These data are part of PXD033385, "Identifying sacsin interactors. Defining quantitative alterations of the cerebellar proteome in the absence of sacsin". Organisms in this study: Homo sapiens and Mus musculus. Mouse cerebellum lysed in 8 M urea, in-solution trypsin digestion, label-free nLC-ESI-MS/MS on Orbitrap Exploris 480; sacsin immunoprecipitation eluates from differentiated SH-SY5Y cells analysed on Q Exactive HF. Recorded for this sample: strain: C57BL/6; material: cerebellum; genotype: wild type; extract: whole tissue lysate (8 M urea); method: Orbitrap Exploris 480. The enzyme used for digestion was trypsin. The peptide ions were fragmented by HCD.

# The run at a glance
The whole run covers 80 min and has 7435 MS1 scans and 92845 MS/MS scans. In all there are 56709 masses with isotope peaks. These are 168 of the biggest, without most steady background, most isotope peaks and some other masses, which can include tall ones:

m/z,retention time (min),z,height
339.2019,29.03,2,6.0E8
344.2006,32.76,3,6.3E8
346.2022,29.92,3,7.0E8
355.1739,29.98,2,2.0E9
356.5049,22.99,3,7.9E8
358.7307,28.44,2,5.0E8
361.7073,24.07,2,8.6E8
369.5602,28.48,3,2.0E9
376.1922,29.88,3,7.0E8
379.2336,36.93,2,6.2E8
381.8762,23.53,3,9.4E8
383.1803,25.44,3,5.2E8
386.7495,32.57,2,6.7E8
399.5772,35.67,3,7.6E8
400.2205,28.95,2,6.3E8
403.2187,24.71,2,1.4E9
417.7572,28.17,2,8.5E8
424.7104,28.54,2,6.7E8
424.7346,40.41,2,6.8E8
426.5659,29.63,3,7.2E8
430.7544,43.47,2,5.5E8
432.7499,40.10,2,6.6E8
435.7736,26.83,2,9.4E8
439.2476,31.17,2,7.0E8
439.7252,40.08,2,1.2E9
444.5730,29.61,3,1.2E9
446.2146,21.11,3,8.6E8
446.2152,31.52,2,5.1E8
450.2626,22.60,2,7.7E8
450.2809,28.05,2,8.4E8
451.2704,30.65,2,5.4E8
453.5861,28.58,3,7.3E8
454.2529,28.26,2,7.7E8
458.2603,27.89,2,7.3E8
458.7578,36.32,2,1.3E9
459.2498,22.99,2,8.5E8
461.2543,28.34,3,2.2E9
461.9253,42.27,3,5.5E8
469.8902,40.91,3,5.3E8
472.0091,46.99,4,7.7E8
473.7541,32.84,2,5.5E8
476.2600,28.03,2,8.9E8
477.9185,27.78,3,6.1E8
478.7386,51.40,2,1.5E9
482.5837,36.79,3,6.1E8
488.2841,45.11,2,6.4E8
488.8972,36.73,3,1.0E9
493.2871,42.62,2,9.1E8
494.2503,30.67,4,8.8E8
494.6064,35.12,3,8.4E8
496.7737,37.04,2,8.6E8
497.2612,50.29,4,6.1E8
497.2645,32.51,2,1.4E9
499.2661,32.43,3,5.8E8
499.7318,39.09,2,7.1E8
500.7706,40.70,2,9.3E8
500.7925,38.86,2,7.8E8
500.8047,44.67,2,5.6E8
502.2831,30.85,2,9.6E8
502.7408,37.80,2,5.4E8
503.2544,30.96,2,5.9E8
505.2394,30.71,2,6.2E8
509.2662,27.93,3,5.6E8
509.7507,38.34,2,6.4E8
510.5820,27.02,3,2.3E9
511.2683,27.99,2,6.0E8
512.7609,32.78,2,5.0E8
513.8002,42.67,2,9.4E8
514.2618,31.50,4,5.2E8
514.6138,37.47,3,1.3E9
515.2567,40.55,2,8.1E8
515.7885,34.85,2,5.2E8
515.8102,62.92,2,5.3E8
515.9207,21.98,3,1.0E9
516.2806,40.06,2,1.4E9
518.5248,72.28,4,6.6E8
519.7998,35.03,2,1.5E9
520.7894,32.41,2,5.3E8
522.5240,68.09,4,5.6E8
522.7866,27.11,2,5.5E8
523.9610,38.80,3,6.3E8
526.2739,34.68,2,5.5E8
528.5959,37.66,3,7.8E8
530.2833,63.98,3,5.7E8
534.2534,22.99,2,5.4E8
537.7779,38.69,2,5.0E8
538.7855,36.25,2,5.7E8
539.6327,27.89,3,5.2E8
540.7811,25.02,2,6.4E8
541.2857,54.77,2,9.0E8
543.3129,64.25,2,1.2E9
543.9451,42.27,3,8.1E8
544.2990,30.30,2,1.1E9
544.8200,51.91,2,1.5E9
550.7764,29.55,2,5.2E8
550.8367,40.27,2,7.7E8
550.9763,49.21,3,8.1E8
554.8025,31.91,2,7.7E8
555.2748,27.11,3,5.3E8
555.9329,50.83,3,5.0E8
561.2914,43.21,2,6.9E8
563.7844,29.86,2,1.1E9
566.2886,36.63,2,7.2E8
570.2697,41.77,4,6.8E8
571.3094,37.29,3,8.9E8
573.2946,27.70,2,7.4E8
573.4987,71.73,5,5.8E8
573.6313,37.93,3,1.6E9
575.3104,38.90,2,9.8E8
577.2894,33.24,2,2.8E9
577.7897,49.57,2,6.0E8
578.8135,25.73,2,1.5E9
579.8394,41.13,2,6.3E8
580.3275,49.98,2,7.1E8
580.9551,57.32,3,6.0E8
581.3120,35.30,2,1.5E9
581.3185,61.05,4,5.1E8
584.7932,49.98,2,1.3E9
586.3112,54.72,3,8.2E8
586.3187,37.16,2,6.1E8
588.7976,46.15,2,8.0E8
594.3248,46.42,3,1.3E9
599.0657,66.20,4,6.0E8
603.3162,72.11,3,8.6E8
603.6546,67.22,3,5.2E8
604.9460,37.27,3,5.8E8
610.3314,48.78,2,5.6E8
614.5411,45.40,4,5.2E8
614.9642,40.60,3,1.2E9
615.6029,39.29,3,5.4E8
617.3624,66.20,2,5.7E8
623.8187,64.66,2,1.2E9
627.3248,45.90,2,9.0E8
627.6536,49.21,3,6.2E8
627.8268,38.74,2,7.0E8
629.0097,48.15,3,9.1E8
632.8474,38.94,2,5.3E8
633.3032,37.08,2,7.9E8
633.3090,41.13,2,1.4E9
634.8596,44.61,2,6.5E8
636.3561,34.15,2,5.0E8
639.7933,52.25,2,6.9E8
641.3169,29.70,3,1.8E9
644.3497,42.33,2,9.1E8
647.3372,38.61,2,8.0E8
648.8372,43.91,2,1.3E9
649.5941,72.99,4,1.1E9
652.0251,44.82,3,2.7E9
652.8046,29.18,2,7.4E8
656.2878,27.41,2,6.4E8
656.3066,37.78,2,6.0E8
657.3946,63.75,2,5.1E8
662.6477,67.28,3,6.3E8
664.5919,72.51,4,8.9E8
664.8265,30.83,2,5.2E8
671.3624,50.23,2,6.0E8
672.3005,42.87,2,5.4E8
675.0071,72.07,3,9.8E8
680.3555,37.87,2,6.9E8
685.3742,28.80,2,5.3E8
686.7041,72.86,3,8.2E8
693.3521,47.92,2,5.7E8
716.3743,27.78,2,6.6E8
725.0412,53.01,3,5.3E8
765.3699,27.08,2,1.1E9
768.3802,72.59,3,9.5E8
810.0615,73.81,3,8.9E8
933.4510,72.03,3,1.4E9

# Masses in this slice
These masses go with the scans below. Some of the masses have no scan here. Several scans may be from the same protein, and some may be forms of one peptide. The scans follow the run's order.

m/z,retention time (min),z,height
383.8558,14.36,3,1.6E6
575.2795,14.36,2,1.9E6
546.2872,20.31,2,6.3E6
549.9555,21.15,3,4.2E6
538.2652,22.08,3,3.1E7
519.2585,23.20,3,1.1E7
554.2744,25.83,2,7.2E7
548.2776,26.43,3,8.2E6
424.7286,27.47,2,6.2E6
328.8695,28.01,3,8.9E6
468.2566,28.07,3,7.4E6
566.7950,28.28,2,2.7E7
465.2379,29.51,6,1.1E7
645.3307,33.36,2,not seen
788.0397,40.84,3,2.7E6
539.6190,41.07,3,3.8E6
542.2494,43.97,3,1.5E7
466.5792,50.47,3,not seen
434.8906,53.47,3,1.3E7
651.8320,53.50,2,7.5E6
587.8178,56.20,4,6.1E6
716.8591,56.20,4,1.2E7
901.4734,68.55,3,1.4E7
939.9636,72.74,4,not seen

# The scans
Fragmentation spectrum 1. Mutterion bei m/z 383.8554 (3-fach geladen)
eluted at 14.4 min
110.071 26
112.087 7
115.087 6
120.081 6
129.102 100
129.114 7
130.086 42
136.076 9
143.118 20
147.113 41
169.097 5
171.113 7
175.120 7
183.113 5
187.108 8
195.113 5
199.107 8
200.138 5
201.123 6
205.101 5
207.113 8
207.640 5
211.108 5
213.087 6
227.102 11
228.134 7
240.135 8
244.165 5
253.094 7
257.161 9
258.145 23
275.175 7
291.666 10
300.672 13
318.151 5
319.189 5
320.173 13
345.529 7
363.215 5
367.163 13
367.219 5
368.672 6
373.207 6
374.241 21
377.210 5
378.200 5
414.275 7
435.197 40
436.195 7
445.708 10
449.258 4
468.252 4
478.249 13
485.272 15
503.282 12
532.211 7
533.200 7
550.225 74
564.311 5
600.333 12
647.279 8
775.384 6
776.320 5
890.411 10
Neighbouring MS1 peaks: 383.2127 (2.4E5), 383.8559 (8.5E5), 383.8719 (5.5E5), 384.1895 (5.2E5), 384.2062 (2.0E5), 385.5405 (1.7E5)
Ranking:
- RYDDPEVQK	99%
Fragment matches: 129.10 is y1-H2O; 550.23 is b4; 130.09 is y1-NH3; 147.11 is y1; 435.20 is b3; 258.15 is y2-NH3; 374.24 is y3; 485.27 is y4-H2O; 300.67 is y5++; 320.17 is b2; 503.28 is y4; 600.33 is y5; 227.10 is internal-PE; 291.67 is y5-H2O++; 257.16 is y2-H2O; 136.08 is imm(Y); 199.11 is internal-PE-CO; 647.28 is b5; 228.13 is internal-VQ; 275.18 is y2; 532.21 is b4-H2O; 533.20 is b4-NH3; 129.11 is a1; 112.09 is imm(R-NH3); 213.09 is internal-DP; 200.14 is internal-VQ-CO; 776.32 is b6

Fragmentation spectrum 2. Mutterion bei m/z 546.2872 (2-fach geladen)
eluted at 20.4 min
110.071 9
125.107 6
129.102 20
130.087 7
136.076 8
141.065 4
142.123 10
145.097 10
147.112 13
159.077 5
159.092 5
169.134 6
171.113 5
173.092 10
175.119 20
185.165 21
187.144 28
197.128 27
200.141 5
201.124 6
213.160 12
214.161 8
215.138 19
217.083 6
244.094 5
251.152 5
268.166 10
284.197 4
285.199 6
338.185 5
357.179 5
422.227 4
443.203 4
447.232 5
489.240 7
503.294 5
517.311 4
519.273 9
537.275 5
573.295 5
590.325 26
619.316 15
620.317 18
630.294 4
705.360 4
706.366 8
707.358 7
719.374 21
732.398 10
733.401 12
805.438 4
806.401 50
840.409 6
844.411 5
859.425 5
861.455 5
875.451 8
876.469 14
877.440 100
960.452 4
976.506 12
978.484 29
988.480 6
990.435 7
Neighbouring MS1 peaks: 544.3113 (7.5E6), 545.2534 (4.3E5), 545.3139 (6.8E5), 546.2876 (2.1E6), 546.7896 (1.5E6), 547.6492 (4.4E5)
Ranking:
- LTASESSLQR	99%
Fragment matches: 877.44 is y8; 806.40 is y7; 978.48 is y9; 187.14 is a2; 197.13 is b2-H2O; 590.33 is y5; 719.37 is y6; 175.12 is y1; 215.14 is b2; 268.17 is b3-H2O; 173.09 is internal-TA; 145.10 is internal-TA-CO; 217.08 is internal-SE; 201.12 is internal-SL; 503.29 is y4; 159.08 is internal-AS; 859.43 is y8-H2O; 573.30 is y5-NH3; 141.07 is internal-AS-H2O

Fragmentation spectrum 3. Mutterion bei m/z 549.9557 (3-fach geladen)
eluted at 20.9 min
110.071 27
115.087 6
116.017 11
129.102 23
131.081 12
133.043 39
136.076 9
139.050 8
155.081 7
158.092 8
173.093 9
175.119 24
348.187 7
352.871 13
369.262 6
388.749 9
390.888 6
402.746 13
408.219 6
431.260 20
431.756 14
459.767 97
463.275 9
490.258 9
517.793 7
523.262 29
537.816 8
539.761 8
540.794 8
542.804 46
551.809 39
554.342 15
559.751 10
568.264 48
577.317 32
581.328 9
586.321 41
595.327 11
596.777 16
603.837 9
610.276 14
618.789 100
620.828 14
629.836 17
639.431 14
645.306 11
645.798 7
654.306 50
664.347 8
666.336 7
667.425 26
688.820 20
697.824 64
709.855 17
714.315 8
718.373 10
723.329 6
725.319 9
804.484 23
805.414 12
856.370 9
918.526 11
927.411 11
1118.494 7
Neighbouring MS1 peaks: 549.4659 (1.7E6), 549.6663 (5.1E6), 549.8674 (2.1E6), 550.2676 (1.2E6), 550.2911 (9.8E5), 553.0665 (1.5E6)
Ranking:
- KSDGKIDVSVEAASGGK	90%
Fragment matches: 129.10 is y1-H2O; 131.08 is y3++; 718.37 is y8; 490.26 is y6; 348.19 is y4

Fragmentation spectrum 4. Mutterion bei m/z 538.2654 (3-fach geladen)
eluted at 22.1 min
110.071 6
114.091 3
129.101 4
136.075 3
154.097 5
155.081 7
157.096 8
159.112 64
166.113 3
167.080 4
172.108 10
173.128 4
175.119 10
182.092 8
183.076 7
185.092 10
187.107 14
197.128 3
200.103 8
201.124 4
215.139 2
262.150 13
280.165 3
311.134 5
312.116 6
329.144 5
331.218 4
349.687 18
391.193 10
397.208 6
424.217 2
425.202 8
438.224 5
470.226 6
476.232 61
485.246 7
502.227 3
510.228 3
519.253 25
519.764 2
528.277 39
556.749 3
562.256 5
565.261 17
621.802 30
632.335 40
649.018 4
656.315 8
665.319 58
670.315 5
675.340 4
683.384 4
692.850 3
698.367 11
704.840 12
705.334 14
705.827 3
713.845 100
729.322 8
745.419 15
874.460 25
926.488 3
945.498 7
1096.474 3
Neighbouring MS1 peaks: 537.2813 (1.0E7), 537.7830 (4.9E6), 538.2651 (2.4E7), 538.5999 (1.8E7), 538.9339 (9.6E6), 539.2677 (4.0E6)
Ranking:
- SVPSLC[Carbamidomethyl]GVDHTERR	99%
Fragment matches: 713.85 is y12++; 159.11 is a2; 476.23 is y12+++; 665.32 is y11++; 621.80 is y10++; 349.69 is y5++; 565.26 is y9++; 187.11 is b2; 705.33 is y12-NH3++; 704.84 is y12-H2O++; 698.37 is y5; 175.12 is y1; 185.09 is internal-PS; 656.32 is y11-H2O++; 157.10 is internal-GV; 485.25 is y8++; 110.07 is imm(H); 331.22 is y2; 201.12 is internal-SL; 173.13 is internal-SL-CO; 129.10 is internal-GV-CO; 167.08 is internal-PS-H2O; 197.13 is internal-VP; 166.11 is y2++; 556.75 is y9-NH3++

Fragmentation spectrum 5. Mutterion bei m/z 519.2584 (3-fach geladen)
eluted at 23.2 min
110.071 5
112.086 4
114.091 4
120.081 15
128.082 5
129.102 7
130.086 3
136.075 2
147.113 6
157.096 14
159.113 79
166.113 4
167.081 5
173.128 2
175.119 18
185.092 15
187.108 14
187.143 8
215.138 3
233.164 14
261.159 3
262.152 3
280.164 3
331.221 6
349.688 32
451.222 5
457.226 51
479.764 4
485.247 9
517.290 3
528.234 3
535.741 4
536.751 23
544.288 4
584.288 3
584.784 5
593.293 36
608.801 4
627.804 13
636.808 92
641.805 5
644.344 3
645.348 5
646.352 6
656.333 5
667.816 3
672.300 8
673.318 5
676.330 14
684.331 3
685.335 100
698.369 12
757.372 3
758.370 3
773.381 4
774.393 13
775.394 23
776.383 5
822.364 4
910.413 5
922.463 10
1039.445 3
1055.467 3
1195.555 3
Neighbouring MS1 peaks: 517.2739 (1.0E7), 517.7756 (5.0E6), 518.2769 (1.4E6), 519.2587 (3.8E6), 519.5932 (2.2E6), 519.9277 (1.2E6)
Against scan 4, the neutral mass is about 57.02 Da lighter. Recurring here: that scan's b2, y1, y2, y2++, y5, y5++ and y8++. Shifted by that mass, divided by the ion's charge: that scan's y9++ to 536.75, y10++ to 593.29, y11++ to 636.81, y12++ to 685.34, y12+++ to 457.23.
Ranking:
- SVPSLCGVDHTERR	99%
Fragment matches: 685.34 is y12++; 636.81 is y11++; 159.11 is a2; 457.23 is y12+++; 593.29 is y10++; 349.69 is y5++; 536.75 is y9++; 175.12 is y1; 185.09 is internal-PS; 187.11 is b2; 676.33 is y12-H2O++; 157.10 is internal-GV; 627.80 is y11-H2O++; 698.37 is y5; 485.25 is y8++; 129.10 is internal-GV-CO; 331.22 is y2; 110.07 is imm(H); 167.08 is internal-PS-H2O; 584.78 is y10-NH3++; 112.09 is imm(R-NH3); 544.29 is y4-NH3; 166.11 is y2++; 584.29 is y10-H2O++; 528.23 is y9-NH3++; 1055.47 is y9-NH3

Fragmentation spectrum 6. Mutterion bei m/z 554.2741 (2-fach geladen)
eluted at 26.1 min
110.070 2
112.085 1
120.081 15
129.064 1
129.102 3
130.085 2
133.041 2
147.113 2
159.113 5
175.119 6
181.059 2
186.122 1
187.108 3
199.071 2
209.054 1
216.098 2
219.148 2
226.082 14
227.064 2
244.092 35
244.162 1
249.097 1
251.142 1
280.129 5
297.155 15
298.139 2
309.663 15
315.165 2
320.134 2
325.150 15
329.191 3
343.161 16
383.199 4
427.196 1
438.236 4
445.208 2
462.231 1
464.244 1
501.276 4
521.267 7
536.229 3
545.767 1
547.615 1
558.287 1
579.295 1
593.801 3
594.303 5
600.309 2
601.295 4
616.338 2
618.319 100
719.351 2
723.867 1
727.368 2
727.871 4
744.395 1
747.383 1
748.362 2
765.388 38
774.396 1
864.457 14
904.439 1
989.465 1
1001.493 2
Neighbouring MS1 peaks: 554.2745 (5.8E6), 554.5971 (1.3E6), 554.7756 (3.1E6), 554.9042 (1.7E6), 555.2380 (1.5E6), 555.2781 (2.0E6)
Ranking:
- ENVFPGSTTR	99%
Fragment matches: 618.32 is y6; 765.39 is y7; 244.09 is b2; 343.16 is b3; 120.08 is imm(F); 325.15 is b3-H2O; 309.66 is y6++; 226.08 is b2-H2O; 864.46 is y8; 521.27 is y5; 175.12 is y1; 383.20 is y7++; 601.30 is y6-NH3; 315.17 is a3; 216.10 is a2; 600.31 is y6-H2O; 748.36 is y7-NH3; 227.06 is b2-NH3; 464.24 is y4; 747.38 is y7-H2O; 112.09 is imm(R-NH3)

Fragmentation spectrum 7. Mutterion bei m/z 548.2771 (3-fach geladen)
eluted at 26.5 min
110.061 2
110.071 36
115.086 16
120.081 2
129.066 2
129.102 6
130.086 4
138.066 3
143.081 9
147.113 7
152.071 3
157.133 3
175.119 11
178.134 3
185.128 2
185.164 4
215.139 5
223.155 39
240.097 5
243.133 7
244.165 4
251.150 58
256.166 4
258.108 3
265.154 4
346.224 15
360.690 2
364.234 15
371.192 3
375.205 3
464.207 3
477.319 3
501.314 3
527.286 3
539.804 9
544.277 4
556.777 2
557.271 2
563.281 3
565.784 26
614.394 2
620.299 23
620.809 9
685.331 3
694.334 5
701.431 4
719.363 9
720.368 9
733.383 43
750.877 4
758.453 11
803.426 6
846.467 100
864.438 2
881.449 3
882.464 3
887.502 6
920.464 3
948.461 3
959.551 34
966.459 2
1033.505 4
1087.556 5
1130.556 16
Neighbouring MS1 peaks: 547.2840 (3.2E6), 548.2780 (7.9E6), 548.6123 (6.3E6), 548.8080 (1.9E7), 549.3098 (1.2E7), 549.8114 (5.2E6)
Ranking: unknown

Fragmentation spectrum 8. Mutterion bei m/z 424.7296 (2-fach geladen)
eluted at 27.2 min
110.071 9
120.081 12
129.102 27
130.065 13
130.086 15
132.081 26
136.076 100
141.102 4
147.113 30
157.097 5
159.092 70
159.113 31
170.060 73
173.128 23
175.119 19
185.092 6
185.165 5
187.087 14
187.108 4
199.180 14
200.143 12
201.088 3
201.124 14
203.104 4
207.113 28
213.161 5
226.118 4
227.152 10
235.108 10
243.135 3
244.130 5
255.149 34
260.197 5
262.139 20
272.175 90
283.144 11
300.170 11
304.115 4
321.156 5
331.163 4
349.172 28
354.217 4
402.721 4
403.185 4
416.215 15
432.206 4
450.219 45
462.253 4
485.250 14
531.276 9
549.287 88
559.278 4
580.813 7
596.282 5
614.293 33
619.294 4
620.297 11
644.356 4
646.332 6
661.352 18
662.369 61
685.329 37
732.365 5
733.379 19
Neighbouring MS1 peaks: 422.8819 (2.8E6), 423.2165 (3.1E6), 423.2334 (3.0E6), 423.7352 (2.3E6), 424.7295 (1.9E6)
Ranking:
- WIVTSDK	99%
Fragment matches: 272.18 is a2; 549.29 is y5; 159.09 is imm(W); 662.37 is y6; 450.22 is y4; 147.11 is y1; 349.17 is y3; 129.10 is y1-H2O; 173.13 is internal-VT-CO; 262.14 is y2; 416.22 is precursor-NH3++; 130.09 is y1-NH3; 201.12 is internal-VT; 300.17 is b2; 531.28 is y5-H2O; 213.16 is internal-IV; 244.13 is y2-H2O; 185.17 is internal-IV-CO; 644.36 is y6-H2O; 331.16 is y3-H2O; 432.21 is y4-H2O; 403.19 is internal-VTSD; 304.12 is internal-TSD

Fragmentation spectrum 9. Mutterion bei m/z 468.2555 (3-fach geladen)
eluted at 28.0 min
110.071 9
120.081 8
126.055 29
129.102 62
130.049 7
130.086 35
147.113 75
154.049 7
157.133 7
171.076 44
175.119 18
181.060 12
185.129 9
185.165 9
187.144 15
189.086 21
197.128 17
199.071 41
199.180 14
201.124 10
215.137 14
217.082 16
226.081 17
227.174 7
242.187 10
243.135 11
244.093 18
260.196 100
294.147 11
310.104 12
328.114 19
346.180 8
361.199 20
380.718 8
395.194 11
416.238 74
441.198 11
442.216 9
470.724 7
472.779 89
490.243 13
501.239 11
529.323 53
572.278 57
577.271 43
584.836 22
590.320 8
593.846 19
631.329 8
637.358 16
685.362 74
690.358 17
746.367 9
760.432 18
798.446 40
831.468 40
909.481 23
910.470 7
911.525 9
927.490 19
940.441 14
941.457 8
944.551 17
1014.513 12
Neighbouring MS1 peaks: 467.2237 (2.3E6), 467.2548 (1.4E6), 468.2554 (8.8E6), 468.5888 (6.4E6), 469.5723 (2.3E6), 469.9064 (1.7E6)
Ranking:
- ESELLATRQDLK	99%
Fragment matches: 260.20 is y2; 472.78 is y8++; 147.11 is y1; 416.24 is y7++; 129.10 is y1-H2O; 529.32 is y9++; 199.07 is b2-H2O; 831.47 is y7; 130.09 is y1-NH3; 584.84 is y10-H2O++; 189.09 is a2; 328.11 is b3-H2O; 593.85 is y10++; 244.09 is internal-QD; 760.43 is y6; 944.55 is y8; 217.08 is b2; 637.36 is y11++; 215.14 is internal-EL-CO; 199.18 is internal-LL-CO; 441.20 is b4-H2O; 243.14 is internal-EL; 501.24 is internal-TRQD; 242.19 is y2-H2O; 185.13 is internal-LA; 380.72 is y6++; 157.13 is internal-LA-CO; 227.17 is internal-LL

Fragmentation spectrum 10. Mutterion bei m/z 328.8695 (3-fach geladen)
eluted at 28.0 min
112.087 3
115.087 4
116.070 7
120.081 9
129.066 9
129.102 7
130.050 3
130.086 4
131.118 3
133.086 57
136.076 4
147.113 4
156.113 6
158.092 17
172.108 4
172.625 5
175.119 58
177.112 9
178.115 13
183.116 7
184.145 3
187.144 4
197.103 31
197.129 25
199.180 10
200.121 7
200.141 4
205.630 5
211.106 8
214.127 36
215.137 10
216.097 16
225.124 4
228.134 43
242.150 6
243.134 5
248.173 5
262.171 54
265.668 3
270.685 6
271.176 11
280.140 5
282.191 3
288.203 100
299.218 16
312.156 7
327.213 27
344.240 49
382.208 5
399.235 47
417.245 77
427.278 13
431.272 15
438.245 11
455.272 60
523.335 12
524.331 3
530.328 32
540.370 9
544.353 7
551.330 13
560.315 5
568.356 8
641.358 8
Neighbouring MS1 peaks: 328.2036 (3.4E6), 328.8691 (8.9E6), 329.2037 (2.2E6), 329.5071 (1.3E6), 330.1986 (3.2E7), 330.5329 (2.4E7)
Ranking:
- GRLQLEIR	99%
Fragment matches: 288.20 is y2; 417.25 is y3; 455.27 is b4; 175.12 is y1; 399.24 is y3-H2O; 214.13 is b2; 530.33 is y4; 197.10 is b2-NH3; 327.21 is b3; 158.09 is y1-NH3; 299.22 is a3; 427.28 is a4; 551.33 is b5-NH3; 438.25 is b4-NH3; 271.18 is y2-NH3; 215.14 is internal-LE-CO; 568.36 is b5; 641.36 is y5-NH3; 200.12 is y3-H2O++; 242.15 is internal-LQ; 243.13 is internal-LE; 225.12 is internal-LE-H2O; 112.09 is imm(R-NH3); 265.67 is y4++

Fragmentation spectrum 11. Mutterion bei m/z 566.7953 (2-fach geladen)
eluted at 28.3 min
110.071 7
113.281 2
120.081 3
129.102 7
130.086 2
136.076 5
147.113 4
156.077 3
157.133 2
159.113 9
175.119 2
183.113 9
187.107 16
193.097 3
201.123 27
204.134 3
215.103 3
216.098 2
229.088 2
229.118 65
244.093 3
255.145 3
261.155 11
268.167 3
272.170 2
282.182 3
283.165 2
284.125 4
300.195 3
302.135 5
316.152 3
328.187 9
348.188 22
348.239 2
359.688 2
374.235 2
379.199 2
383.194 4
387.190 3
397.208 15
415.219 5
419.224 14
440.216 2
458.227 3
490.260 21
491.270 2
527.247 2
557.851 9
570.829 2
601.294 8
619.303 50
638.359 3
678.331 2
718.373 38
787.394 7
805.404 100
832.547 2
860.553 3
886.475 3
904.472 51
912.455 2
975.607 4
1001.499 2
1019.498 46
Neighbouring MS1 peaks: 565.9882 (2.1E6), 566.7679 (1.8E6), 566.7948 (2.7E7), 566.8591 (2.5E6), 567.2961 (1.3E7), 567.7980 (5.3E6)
Against scan 3, the neutral mass is about 515.27 Da lighter. Shared peaks include that scan's y4, y6 and y8.
Ranking:
- IDVSVEAASGGK	99%
Fragment matches: 805.40 is y9; 229.12 is b2; 904.47 is y10; 619.30 is y7; 1019.50 is y11; 718.37 is y8; 201.12 is a2; 348.19 is y4; 490.26 is y6; 187.11 is y2-NH3; 397.21 is b4-H2O; 419.22 is y5; 261.16 is y3; 328.19 is b3; 601.29 is y7-H2O; 129.10 is y1-H2O; 787.39 is y9-H2O; 415.22 is b4; 302.14 is internal-DVS; 147.11 is y1; 284.13 is internal-DVS-H2O; 316.15 is internal-SVE; 204.13 is y2; 300.20 is a3; 387.19 is internal-SVEA; 215.10 is internal-DV; 216.10 is internal-ASG; 130.09 is y1-NH3; 359.69 is y8++

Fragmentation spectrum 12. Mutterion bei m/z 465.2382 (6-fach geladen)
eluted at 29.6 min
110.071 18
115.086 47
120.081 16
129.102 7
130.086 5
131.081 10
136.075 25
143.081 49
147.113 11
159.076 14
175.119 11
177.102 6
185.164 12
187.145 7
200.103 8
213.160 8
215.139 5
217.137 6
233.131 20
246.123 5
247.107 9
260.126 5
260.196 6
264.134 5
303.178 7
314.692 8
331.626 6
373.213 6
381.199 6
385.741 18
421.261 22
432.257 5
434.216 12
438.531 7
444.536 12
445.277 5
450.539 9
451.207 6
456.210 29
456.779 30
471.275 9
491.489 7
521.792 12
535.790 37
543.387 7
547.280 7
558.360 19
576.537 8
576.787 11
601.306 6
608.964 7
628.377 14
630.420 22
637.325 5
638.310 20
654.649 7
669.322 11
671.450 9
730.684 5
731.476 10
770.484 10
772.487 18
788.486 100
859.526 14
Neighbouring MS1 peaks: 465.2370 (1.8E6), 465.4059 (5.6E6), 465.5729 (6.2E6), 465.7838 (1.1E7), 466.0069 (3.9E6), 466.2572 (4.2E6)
Ranking: no confident match

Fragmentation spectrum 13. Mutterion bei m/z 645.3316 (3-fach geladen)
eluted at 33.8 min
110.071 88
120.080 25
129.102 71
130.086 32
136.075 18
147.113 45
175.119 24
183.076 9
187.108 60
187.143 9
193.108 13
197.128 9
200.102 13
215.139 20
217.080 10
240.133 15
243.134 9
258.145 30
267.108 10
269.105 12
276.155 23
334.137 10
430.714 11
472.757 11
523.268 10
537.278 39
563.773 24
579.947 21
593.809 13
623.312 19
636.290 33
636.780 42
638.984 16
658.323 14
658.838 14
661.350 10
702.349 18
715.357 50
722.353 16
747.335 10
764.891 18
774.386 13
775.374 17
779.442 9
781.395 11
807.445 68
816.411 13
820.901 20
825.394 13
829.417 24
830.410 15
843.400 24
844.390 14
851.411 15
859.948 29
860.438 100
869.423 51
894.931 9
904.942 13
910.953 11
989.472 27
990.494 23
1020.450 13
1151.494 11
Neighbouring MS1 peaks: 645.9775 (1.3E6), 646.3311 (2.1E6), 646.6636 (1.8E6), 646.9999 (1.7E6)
Ranking:
- LTASESSLQRAQGELSEK	90%
- DVSVRLHHELENVEEK isolated at M+1	5%
Fragment matches under the best match: 860.44 is y16++; 129.10 is y1-H2O; 147.11 is y1; 537.28 is b10++; 130.09 is y1-NH3; 258.15 is y2-H2O; 276.16 is y2; 215.14 is b2; 781.40 is y14++; 910.95 is y17++; 187.14 is a2; 197.13 is b2-H2O

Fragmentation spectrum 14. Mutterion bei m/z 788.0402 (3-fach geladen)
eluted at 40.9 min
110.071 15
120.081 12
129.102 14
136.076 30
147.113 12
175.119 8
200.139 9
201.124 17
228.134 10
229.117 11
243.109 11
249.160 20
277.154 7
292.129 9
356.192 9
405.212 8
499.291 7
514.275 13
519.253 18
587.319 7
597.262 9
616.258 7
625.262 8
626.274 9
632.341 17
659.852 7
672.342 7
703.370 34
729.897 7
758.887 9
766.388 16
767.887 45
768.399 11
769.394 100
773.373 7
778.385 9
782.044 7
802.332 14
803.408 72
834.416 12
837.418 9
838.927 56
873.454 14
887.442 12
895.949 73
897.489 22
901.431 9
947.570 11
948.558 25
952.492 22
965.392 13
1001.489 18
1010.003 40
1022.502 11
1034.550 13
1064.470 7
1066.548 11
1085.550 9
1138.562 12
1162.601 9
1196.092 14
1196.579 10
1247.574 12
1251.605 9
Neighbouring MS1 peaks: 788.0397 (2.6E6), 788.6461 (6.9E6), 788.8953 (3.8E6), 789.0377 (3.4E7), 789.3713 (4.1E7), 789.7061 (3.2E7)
Ranking:
- RGEENTDYVNASFIDGYRQK	90%
Fragment matches: 136.08 is imm(Y); 766.39 is y6; 129.10 is y1-H2O; 802.33 is b7; 965.39 is b8; 147.11 is y1; 120.08 is imm(F); 782.04 is precursor-H2O+++; 1064.47 is b9
Likely interfering peptide: IYQNIQDGSLDLNAAESGVQHKPSAPQGGR, charge 4, m/z 788.39; its peaks: 175.12 is y1; 277.15 is b2; 405.21 is b3; 514.28 is y5; 519.25 is b4; 632.34 is b5; 672.34 is y7; 769.39 is y8; 897.49 is y9; 1034.55 is y10; 1162.60 is y11

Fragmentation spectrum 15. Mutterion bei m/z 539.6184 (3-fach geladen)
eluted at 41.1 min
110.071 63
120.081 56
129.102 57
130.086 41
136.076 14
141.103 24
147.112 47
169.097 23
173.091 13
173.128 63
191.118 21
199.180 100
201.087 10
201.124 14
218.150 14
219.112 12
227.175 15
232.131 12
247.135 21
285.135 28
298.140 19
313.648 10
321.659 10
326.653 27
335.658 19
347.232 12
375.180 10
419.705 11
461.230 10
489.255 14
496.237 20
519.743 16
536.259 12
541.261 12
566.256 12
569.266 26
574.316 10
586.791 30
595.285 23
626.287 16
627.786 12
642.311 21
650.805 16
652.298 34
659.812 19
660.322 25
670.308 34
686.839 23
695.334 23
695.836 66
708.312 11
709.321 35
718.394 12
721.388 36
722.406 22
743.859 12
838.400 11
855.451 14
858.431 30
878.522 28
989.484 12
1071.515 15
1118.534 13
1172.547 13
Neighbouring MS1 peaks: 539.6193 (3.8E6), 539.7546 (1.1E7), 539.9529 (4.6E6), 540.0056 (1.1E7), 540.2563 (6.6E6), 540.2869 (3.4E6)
Ranking:
- LIAFTSEHSHFSLK	99%
Fragment matches: 199.18 is a2; 695.84 is y12++; 110.07 is imm(H); 129.10 is y1-H2O; 120.08 is imm(F); 147.11 is y1; 130.09 is y1-NH3; 586.79 is y10++; 660.32 is y11++; 686.84 is y12-H2O++; 1071.52 is y9; 227.18 is b2; 855.45 is y7; 1172.55 is y10; 347.23 is y3; 536.26 is y9++; 743.86 is y13-NH3++; 718.39 is y6
Likely interfering peptide: SHRGMTPAEAEMHFLENAK, charge 4, m/z 539.76; its peaks: 218.15 is y2; 461.23 is y4; 574.32 is y5; 670.31 is b6; 721.39 is y6; 838.40 is b8; 989.48 is y8; 1118.53 is y9

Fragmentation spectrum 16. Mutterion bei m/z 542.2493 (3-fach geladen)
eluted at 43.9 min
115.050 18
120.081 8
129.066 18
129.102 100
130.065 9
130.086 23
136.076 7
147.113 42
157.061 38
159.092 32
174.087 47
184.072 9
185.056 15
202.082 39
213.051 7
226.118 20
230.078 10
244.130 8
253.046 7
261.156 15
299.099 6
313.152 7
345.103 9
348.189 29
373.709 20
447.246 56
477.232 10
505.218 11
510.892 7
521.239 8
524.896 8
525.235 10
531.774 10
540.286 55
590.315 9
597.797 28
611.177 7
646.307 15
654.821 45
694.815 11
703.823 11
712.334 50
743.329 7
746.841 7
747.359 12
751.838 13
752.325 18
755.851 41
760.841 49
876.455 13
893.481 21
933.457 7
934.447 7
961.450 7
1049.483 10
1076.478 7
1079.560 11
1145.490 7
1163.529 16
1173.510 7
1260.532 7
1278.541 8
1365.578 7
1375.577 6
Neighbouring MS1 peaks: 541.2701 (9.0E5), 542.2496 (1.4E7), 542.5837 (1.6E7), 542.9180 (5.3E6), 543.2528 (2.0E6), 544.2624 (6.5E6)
Ranking:
- NSDNDWFRLESNK	99%
Fragment matches: 129.10 is y1-H2O; 447.25 is y7++; 540.29 is y8++; 712.33 is y11++; 174.09 is a2; 654.82 is y10++; 147.11 is y1; 755.85 is y12++; 202.08 is b2; 159.09 is imm(W); 348.19 is y3; 597.80 is y9++; 130.09 is y1-NH3; 893.48 is y7; 373.71 is y6++; 185.06 is b2-NH3; 646.31 is y10-NH3++; 261.16 is y2; 876.46 is y7-NH3; 703.82 is y11-NH3++; 1079.56 is y8; 477.23 is y4; 531.77 is y8-NH3++; 230.08 is internal-DN; 590.32 is y5; 184.07 is b2-H2O; 345.10 is internal-DND; 120.08 is imm(F); 244.13 is y2-NH3; 1260.53 is b10-NH3; 746.84 is y12-H2O++; 299.10 is b3-H2O

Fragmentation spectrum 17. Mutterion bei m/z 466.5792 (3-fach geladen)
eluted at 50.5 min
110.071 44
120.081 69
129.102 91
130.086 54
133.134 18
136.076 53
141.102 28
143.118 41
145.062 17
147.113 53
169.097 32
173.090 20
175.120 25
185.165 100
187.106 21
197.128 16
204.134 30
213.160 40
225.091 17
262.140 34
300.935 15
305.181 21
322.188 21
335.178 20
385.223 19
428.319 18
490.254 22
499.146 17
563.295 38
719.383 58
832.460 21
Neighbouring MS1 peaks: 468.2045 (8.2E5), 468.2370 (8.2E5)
Ranking: unknown

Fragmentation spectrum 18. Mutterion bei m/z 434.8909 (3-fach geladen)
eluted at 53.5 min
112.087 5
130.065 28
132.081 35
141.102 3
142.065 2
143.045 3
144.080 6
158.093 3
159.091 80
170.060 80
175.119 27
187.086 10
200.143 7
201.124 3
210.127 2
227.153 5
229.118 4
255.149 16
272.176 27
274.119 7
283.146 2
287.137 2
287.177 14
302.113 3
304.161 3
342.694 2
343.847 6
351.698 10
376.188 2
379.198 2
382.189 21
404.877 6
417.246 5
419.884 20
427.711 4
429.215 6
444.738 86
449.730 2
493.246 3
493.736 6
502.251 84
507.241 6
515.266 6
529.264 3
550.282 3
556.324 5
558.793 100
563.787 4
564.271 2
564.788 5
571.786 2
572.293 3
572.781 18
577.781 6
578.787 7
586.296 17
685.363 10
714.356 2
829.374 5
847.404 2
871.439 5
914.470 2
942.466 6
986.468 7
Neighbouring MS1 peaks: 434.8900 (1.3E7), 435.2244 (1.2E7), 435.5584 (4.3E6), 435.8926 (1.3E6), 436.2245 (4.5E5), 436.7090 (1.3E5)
Ranking:
- WIDWERLER	99%
Fragment matches: 558.79 is y8++; 444.74 is y6++; 502.25 is y7++; 159.09 is imm(W); 175.12 is y1; 272.18 is a2; 287.18 is y4++; 685.36 is y5-NH3; 351.70 is y5++; 986.47 is y7-NH3; 274.12 is internal-DW-CO; 493.74 is y7-NH3++; 429.22 is precursor-NH3+++; 556.32 is y4-NH3; 417.25 is y3; 871.44 is y6-NH3; 112.09 is imm(R-NH3); 229.12 is internal-ID; 304.16 is y2; 550.28 is y8-NH3++; 302.11 is internal-DW; 201.12 is internal-ID-CO; 493.25 is y7-H2O++; 158.09 is y1-NH3; 342.69 is y5-H2O++; 287.14 is y2-NH3

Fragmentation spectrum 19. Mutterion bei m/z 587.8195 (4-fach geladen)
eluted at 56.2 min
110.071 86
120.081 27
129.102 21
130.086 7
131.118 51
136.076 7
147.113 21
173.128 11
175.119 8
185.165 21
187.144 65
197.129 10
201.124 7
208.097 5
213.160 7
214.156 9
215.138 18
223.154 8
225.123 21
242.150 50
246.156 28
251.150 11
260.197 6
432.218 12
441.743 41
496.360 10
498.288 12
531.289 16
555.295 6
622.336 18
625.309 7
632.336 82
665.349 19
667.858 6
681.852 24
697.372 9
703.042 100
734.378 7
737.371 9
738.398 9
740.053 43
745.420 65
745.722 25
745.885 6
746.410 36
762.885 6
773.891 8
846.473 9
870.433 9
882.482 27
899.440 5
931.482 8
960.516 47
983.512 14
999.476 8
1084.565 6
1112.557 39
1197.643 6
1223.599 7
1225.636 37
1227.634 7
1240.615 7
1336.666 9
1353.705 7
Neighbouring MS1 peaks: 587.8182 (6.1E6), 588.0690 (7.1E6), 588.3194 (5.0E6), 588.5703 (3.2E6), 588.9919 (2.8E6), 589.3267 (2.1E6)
Ranking:
- LQLEIRAPTSDEIHITVGEAR	99%
Fragment matches: 703.04 is y19+++; 110.07 is imm(H); 632.34 is y6; 187.14 is internal-IT-CO; 745.42 is y7; 242.15 is b2; 441.74 is y8++; 246.16 is y2; 882.48 is y8; 745.72 is y20+++; 225.12 is b2-NH3; 665.35 is y18+++; 622.34 is y17+++; 215.14 is internal-IT; 531.29 is y5; 498.29 is y9++; 432.22 is y4; 173.13 is internal-TV-CO; 251.15 is internal-IH; 197.13 is internal-IT-H2O; 1336.67 is b12-NH3; 214.16 is a2; 175.12 is y1; 223.15 is internal-IH-CO; 1353.71 is b12; 201.12 is internal-TV; 762.89 is y14++

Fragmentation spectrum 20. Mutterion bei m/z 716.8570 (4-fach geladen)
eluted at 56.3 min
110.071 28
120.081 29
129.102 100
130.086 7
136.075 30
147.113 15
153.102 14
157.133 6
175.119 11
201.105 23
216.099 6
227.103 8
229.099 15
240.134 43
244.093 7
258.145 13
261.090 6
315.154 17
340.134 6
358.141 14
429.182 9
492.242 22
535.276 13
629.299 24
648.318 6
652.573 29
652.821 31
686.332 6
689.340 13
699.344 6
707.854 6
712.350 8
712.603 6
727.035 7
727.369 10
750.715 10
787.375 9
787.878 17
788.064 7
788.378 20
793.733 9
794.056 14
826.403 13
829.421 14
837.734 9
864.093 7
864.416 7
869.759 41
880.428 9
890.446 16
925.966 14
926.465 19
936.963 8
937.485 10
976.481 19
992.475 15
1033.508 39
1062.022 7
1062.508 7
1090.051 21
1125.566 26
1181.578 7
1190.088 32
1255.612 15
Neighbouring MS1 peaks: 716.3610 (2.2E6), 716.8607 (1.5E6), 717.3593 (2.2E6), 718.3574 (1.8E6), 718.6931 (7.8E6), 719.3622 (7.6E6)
Ranking:
- KEPMEALNTAQGARDFIYSLHSTER	99%
Fragment matches: 240.13 is b2-H2O; 869.76 is y23+++; 1033.51 is y18++; 1190.09 is y21++; 652.82 is y23++++ 13C; 136.08 is imm(Y); 120.08 is imm(F); 652.57 is y23++++; 110.07 is imm(H); 1125.57 is y20++; 629.30 is y5; 201.11 is internal-PM-CO; 492.24 is y4; 1090.05 is y19++; 976.48 is y17++; 926.47 is y16++ 13C; 315.15 is y5++; 890.45 is y15++; 1255.61 is y22++; 229.10 is internal-PM; 992.48 is y8; 925.97 is y16++; 358.14 is internal-EPM; 829.42 is y7; 826.40 is y14++; 258.15 is b2; 689.34 is y18+++; 175.12 is y1; 727.37 is y19+++ 13C; 750.72 is y20+++; 429.18 is internal-PMEA; 880.43 is b16++; 793.73 is y21+++; 936.96 is b17++; 712.35 is precursor-H2O++++; 227.10 is internal-EP; 1181.58 is y21-NH3++; 1062.02 is b19++; 727.04 is y19+++; 216.10 is internal-NT; 712.60 is precursor-NH3++++; 261.09 is internal-ME; 340.13 is internal-EPM-H2O

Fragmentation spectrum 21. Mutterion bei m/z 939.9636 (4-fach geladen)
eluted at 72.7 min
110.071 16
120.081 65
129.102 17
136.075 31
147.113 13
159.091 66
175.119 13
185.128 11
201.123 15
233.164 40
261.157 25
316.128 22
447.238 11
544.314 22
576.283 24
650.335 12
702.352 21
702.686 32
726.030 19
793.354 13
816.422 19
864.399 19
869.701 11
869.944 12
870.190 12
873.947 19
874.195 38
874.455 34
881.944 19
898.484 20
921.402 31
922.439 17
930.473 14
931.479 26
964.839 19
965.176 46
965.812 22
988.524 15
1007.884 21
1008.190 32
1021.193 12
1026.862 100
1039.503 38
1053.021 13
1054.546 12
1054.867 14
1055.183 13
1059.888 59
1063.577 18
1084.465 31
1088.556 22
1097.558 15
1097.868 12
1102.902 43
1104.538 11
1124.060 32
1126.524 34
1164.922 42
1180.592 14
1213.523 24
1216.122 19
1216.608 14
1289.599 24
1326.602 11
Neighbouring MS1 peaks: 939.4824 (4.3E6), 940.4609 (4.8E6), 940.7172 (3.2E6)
Ranking:
- STDRVLGAHILGPGAGEMVNEAALALEYGASCEDIAR	90%
Fragment matches: 1124.06 is b23++; 702.69 is b21+++ 13C; 921.40 is y9; 136.08 is imm(Y); 1084.47 is y10; 931.48 is b19++; 1213.52 is y11; 1088.56 is b22++; 702.35 is b21+++; 864.40 is y8; 881.94 is b18++; 1216.12 is b25++; 726.03 is b22+++; 816.42 is b17++; 110.07 is imm(H); 988.52 is b20++; 1180.59 is b24++; 1053.02 is b21++; 175.12 is y1; 793.35 is y7; 1326.60 is y12

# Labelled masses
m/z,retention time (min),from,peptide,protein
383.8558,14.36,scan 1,RYDDPEVQK,Hspa9
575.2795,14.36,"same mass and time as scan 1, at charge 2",RYDDPEVQK,Hspa9
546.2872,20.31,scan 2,LTASESSLQR,Eea1
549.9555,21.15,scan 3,KSDGKIDVSVEAASGGK,Dld
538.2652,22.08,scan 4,SVPSLC[Carbamidomethyl]GVDHTERR,Prkcg
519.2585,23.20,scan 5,SVPSLCGVDHTERR,Prkcg
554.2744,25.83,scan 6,ENVFPGSTTR,Prkcg
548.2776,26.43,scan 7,unassigned,-
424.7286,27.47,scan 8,WIVTSDK,Ndufaf1
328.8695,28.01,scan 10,GRLQLEIR,Prkcg
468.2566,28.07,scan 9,ESELLATRQDLK,Eea1
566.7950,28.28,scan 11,IDVSVEAASGGK,Dld
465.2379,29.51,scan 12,unassigned,-
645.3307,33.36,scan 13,LTASESSLQRAQGELSEK,Eea1
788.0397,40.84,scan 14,RGEENTDYVNASFIDGYRQK,Ptpra
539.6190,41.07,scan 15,LIAFTSEHSHFSLK,Gad2
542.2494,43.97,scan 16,NSDNDWFRLESNK,Ufc1
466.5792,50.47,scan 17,unassigned,-
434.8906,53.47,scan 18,WIDWERLER,Prkcg
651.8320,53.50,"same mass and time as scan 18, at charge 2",WIDWERLER,Prkcg
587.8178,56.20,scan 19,LQLEIRAPTSDEIHITVGEAR,Prkcg
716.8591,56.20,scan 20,KEPMEALNTAQGARDFIYSLHSTER,Tmem65
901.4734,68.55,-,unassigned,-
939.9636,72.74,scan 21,STDRVLGAHILGPGAGEMVNEAALALEYGASCEDIAR,Dld

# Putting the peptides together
- Scans 2, 9 and 13: 3 peptides of Early endosome antigen 1 (Eea1, Q8BL66). These scans cover residues 353-370 and 1039-1050 of its 1411 residues.
- Scans 3, 11 and 21: 3 peptides of Dihydrolipoyl dehydrogenase, mitochondrial (Dld, O08749). These scans cover residues 284-300 and 446-482 of its 509 residues.
- Scans 4, 5, 6, 10, 18 and 19: 5 peptides of Protein kinase C gamma type (Prkcg, P63318). These scans cover residues 145-181, 504-513 and 616-624 of its 697 residues.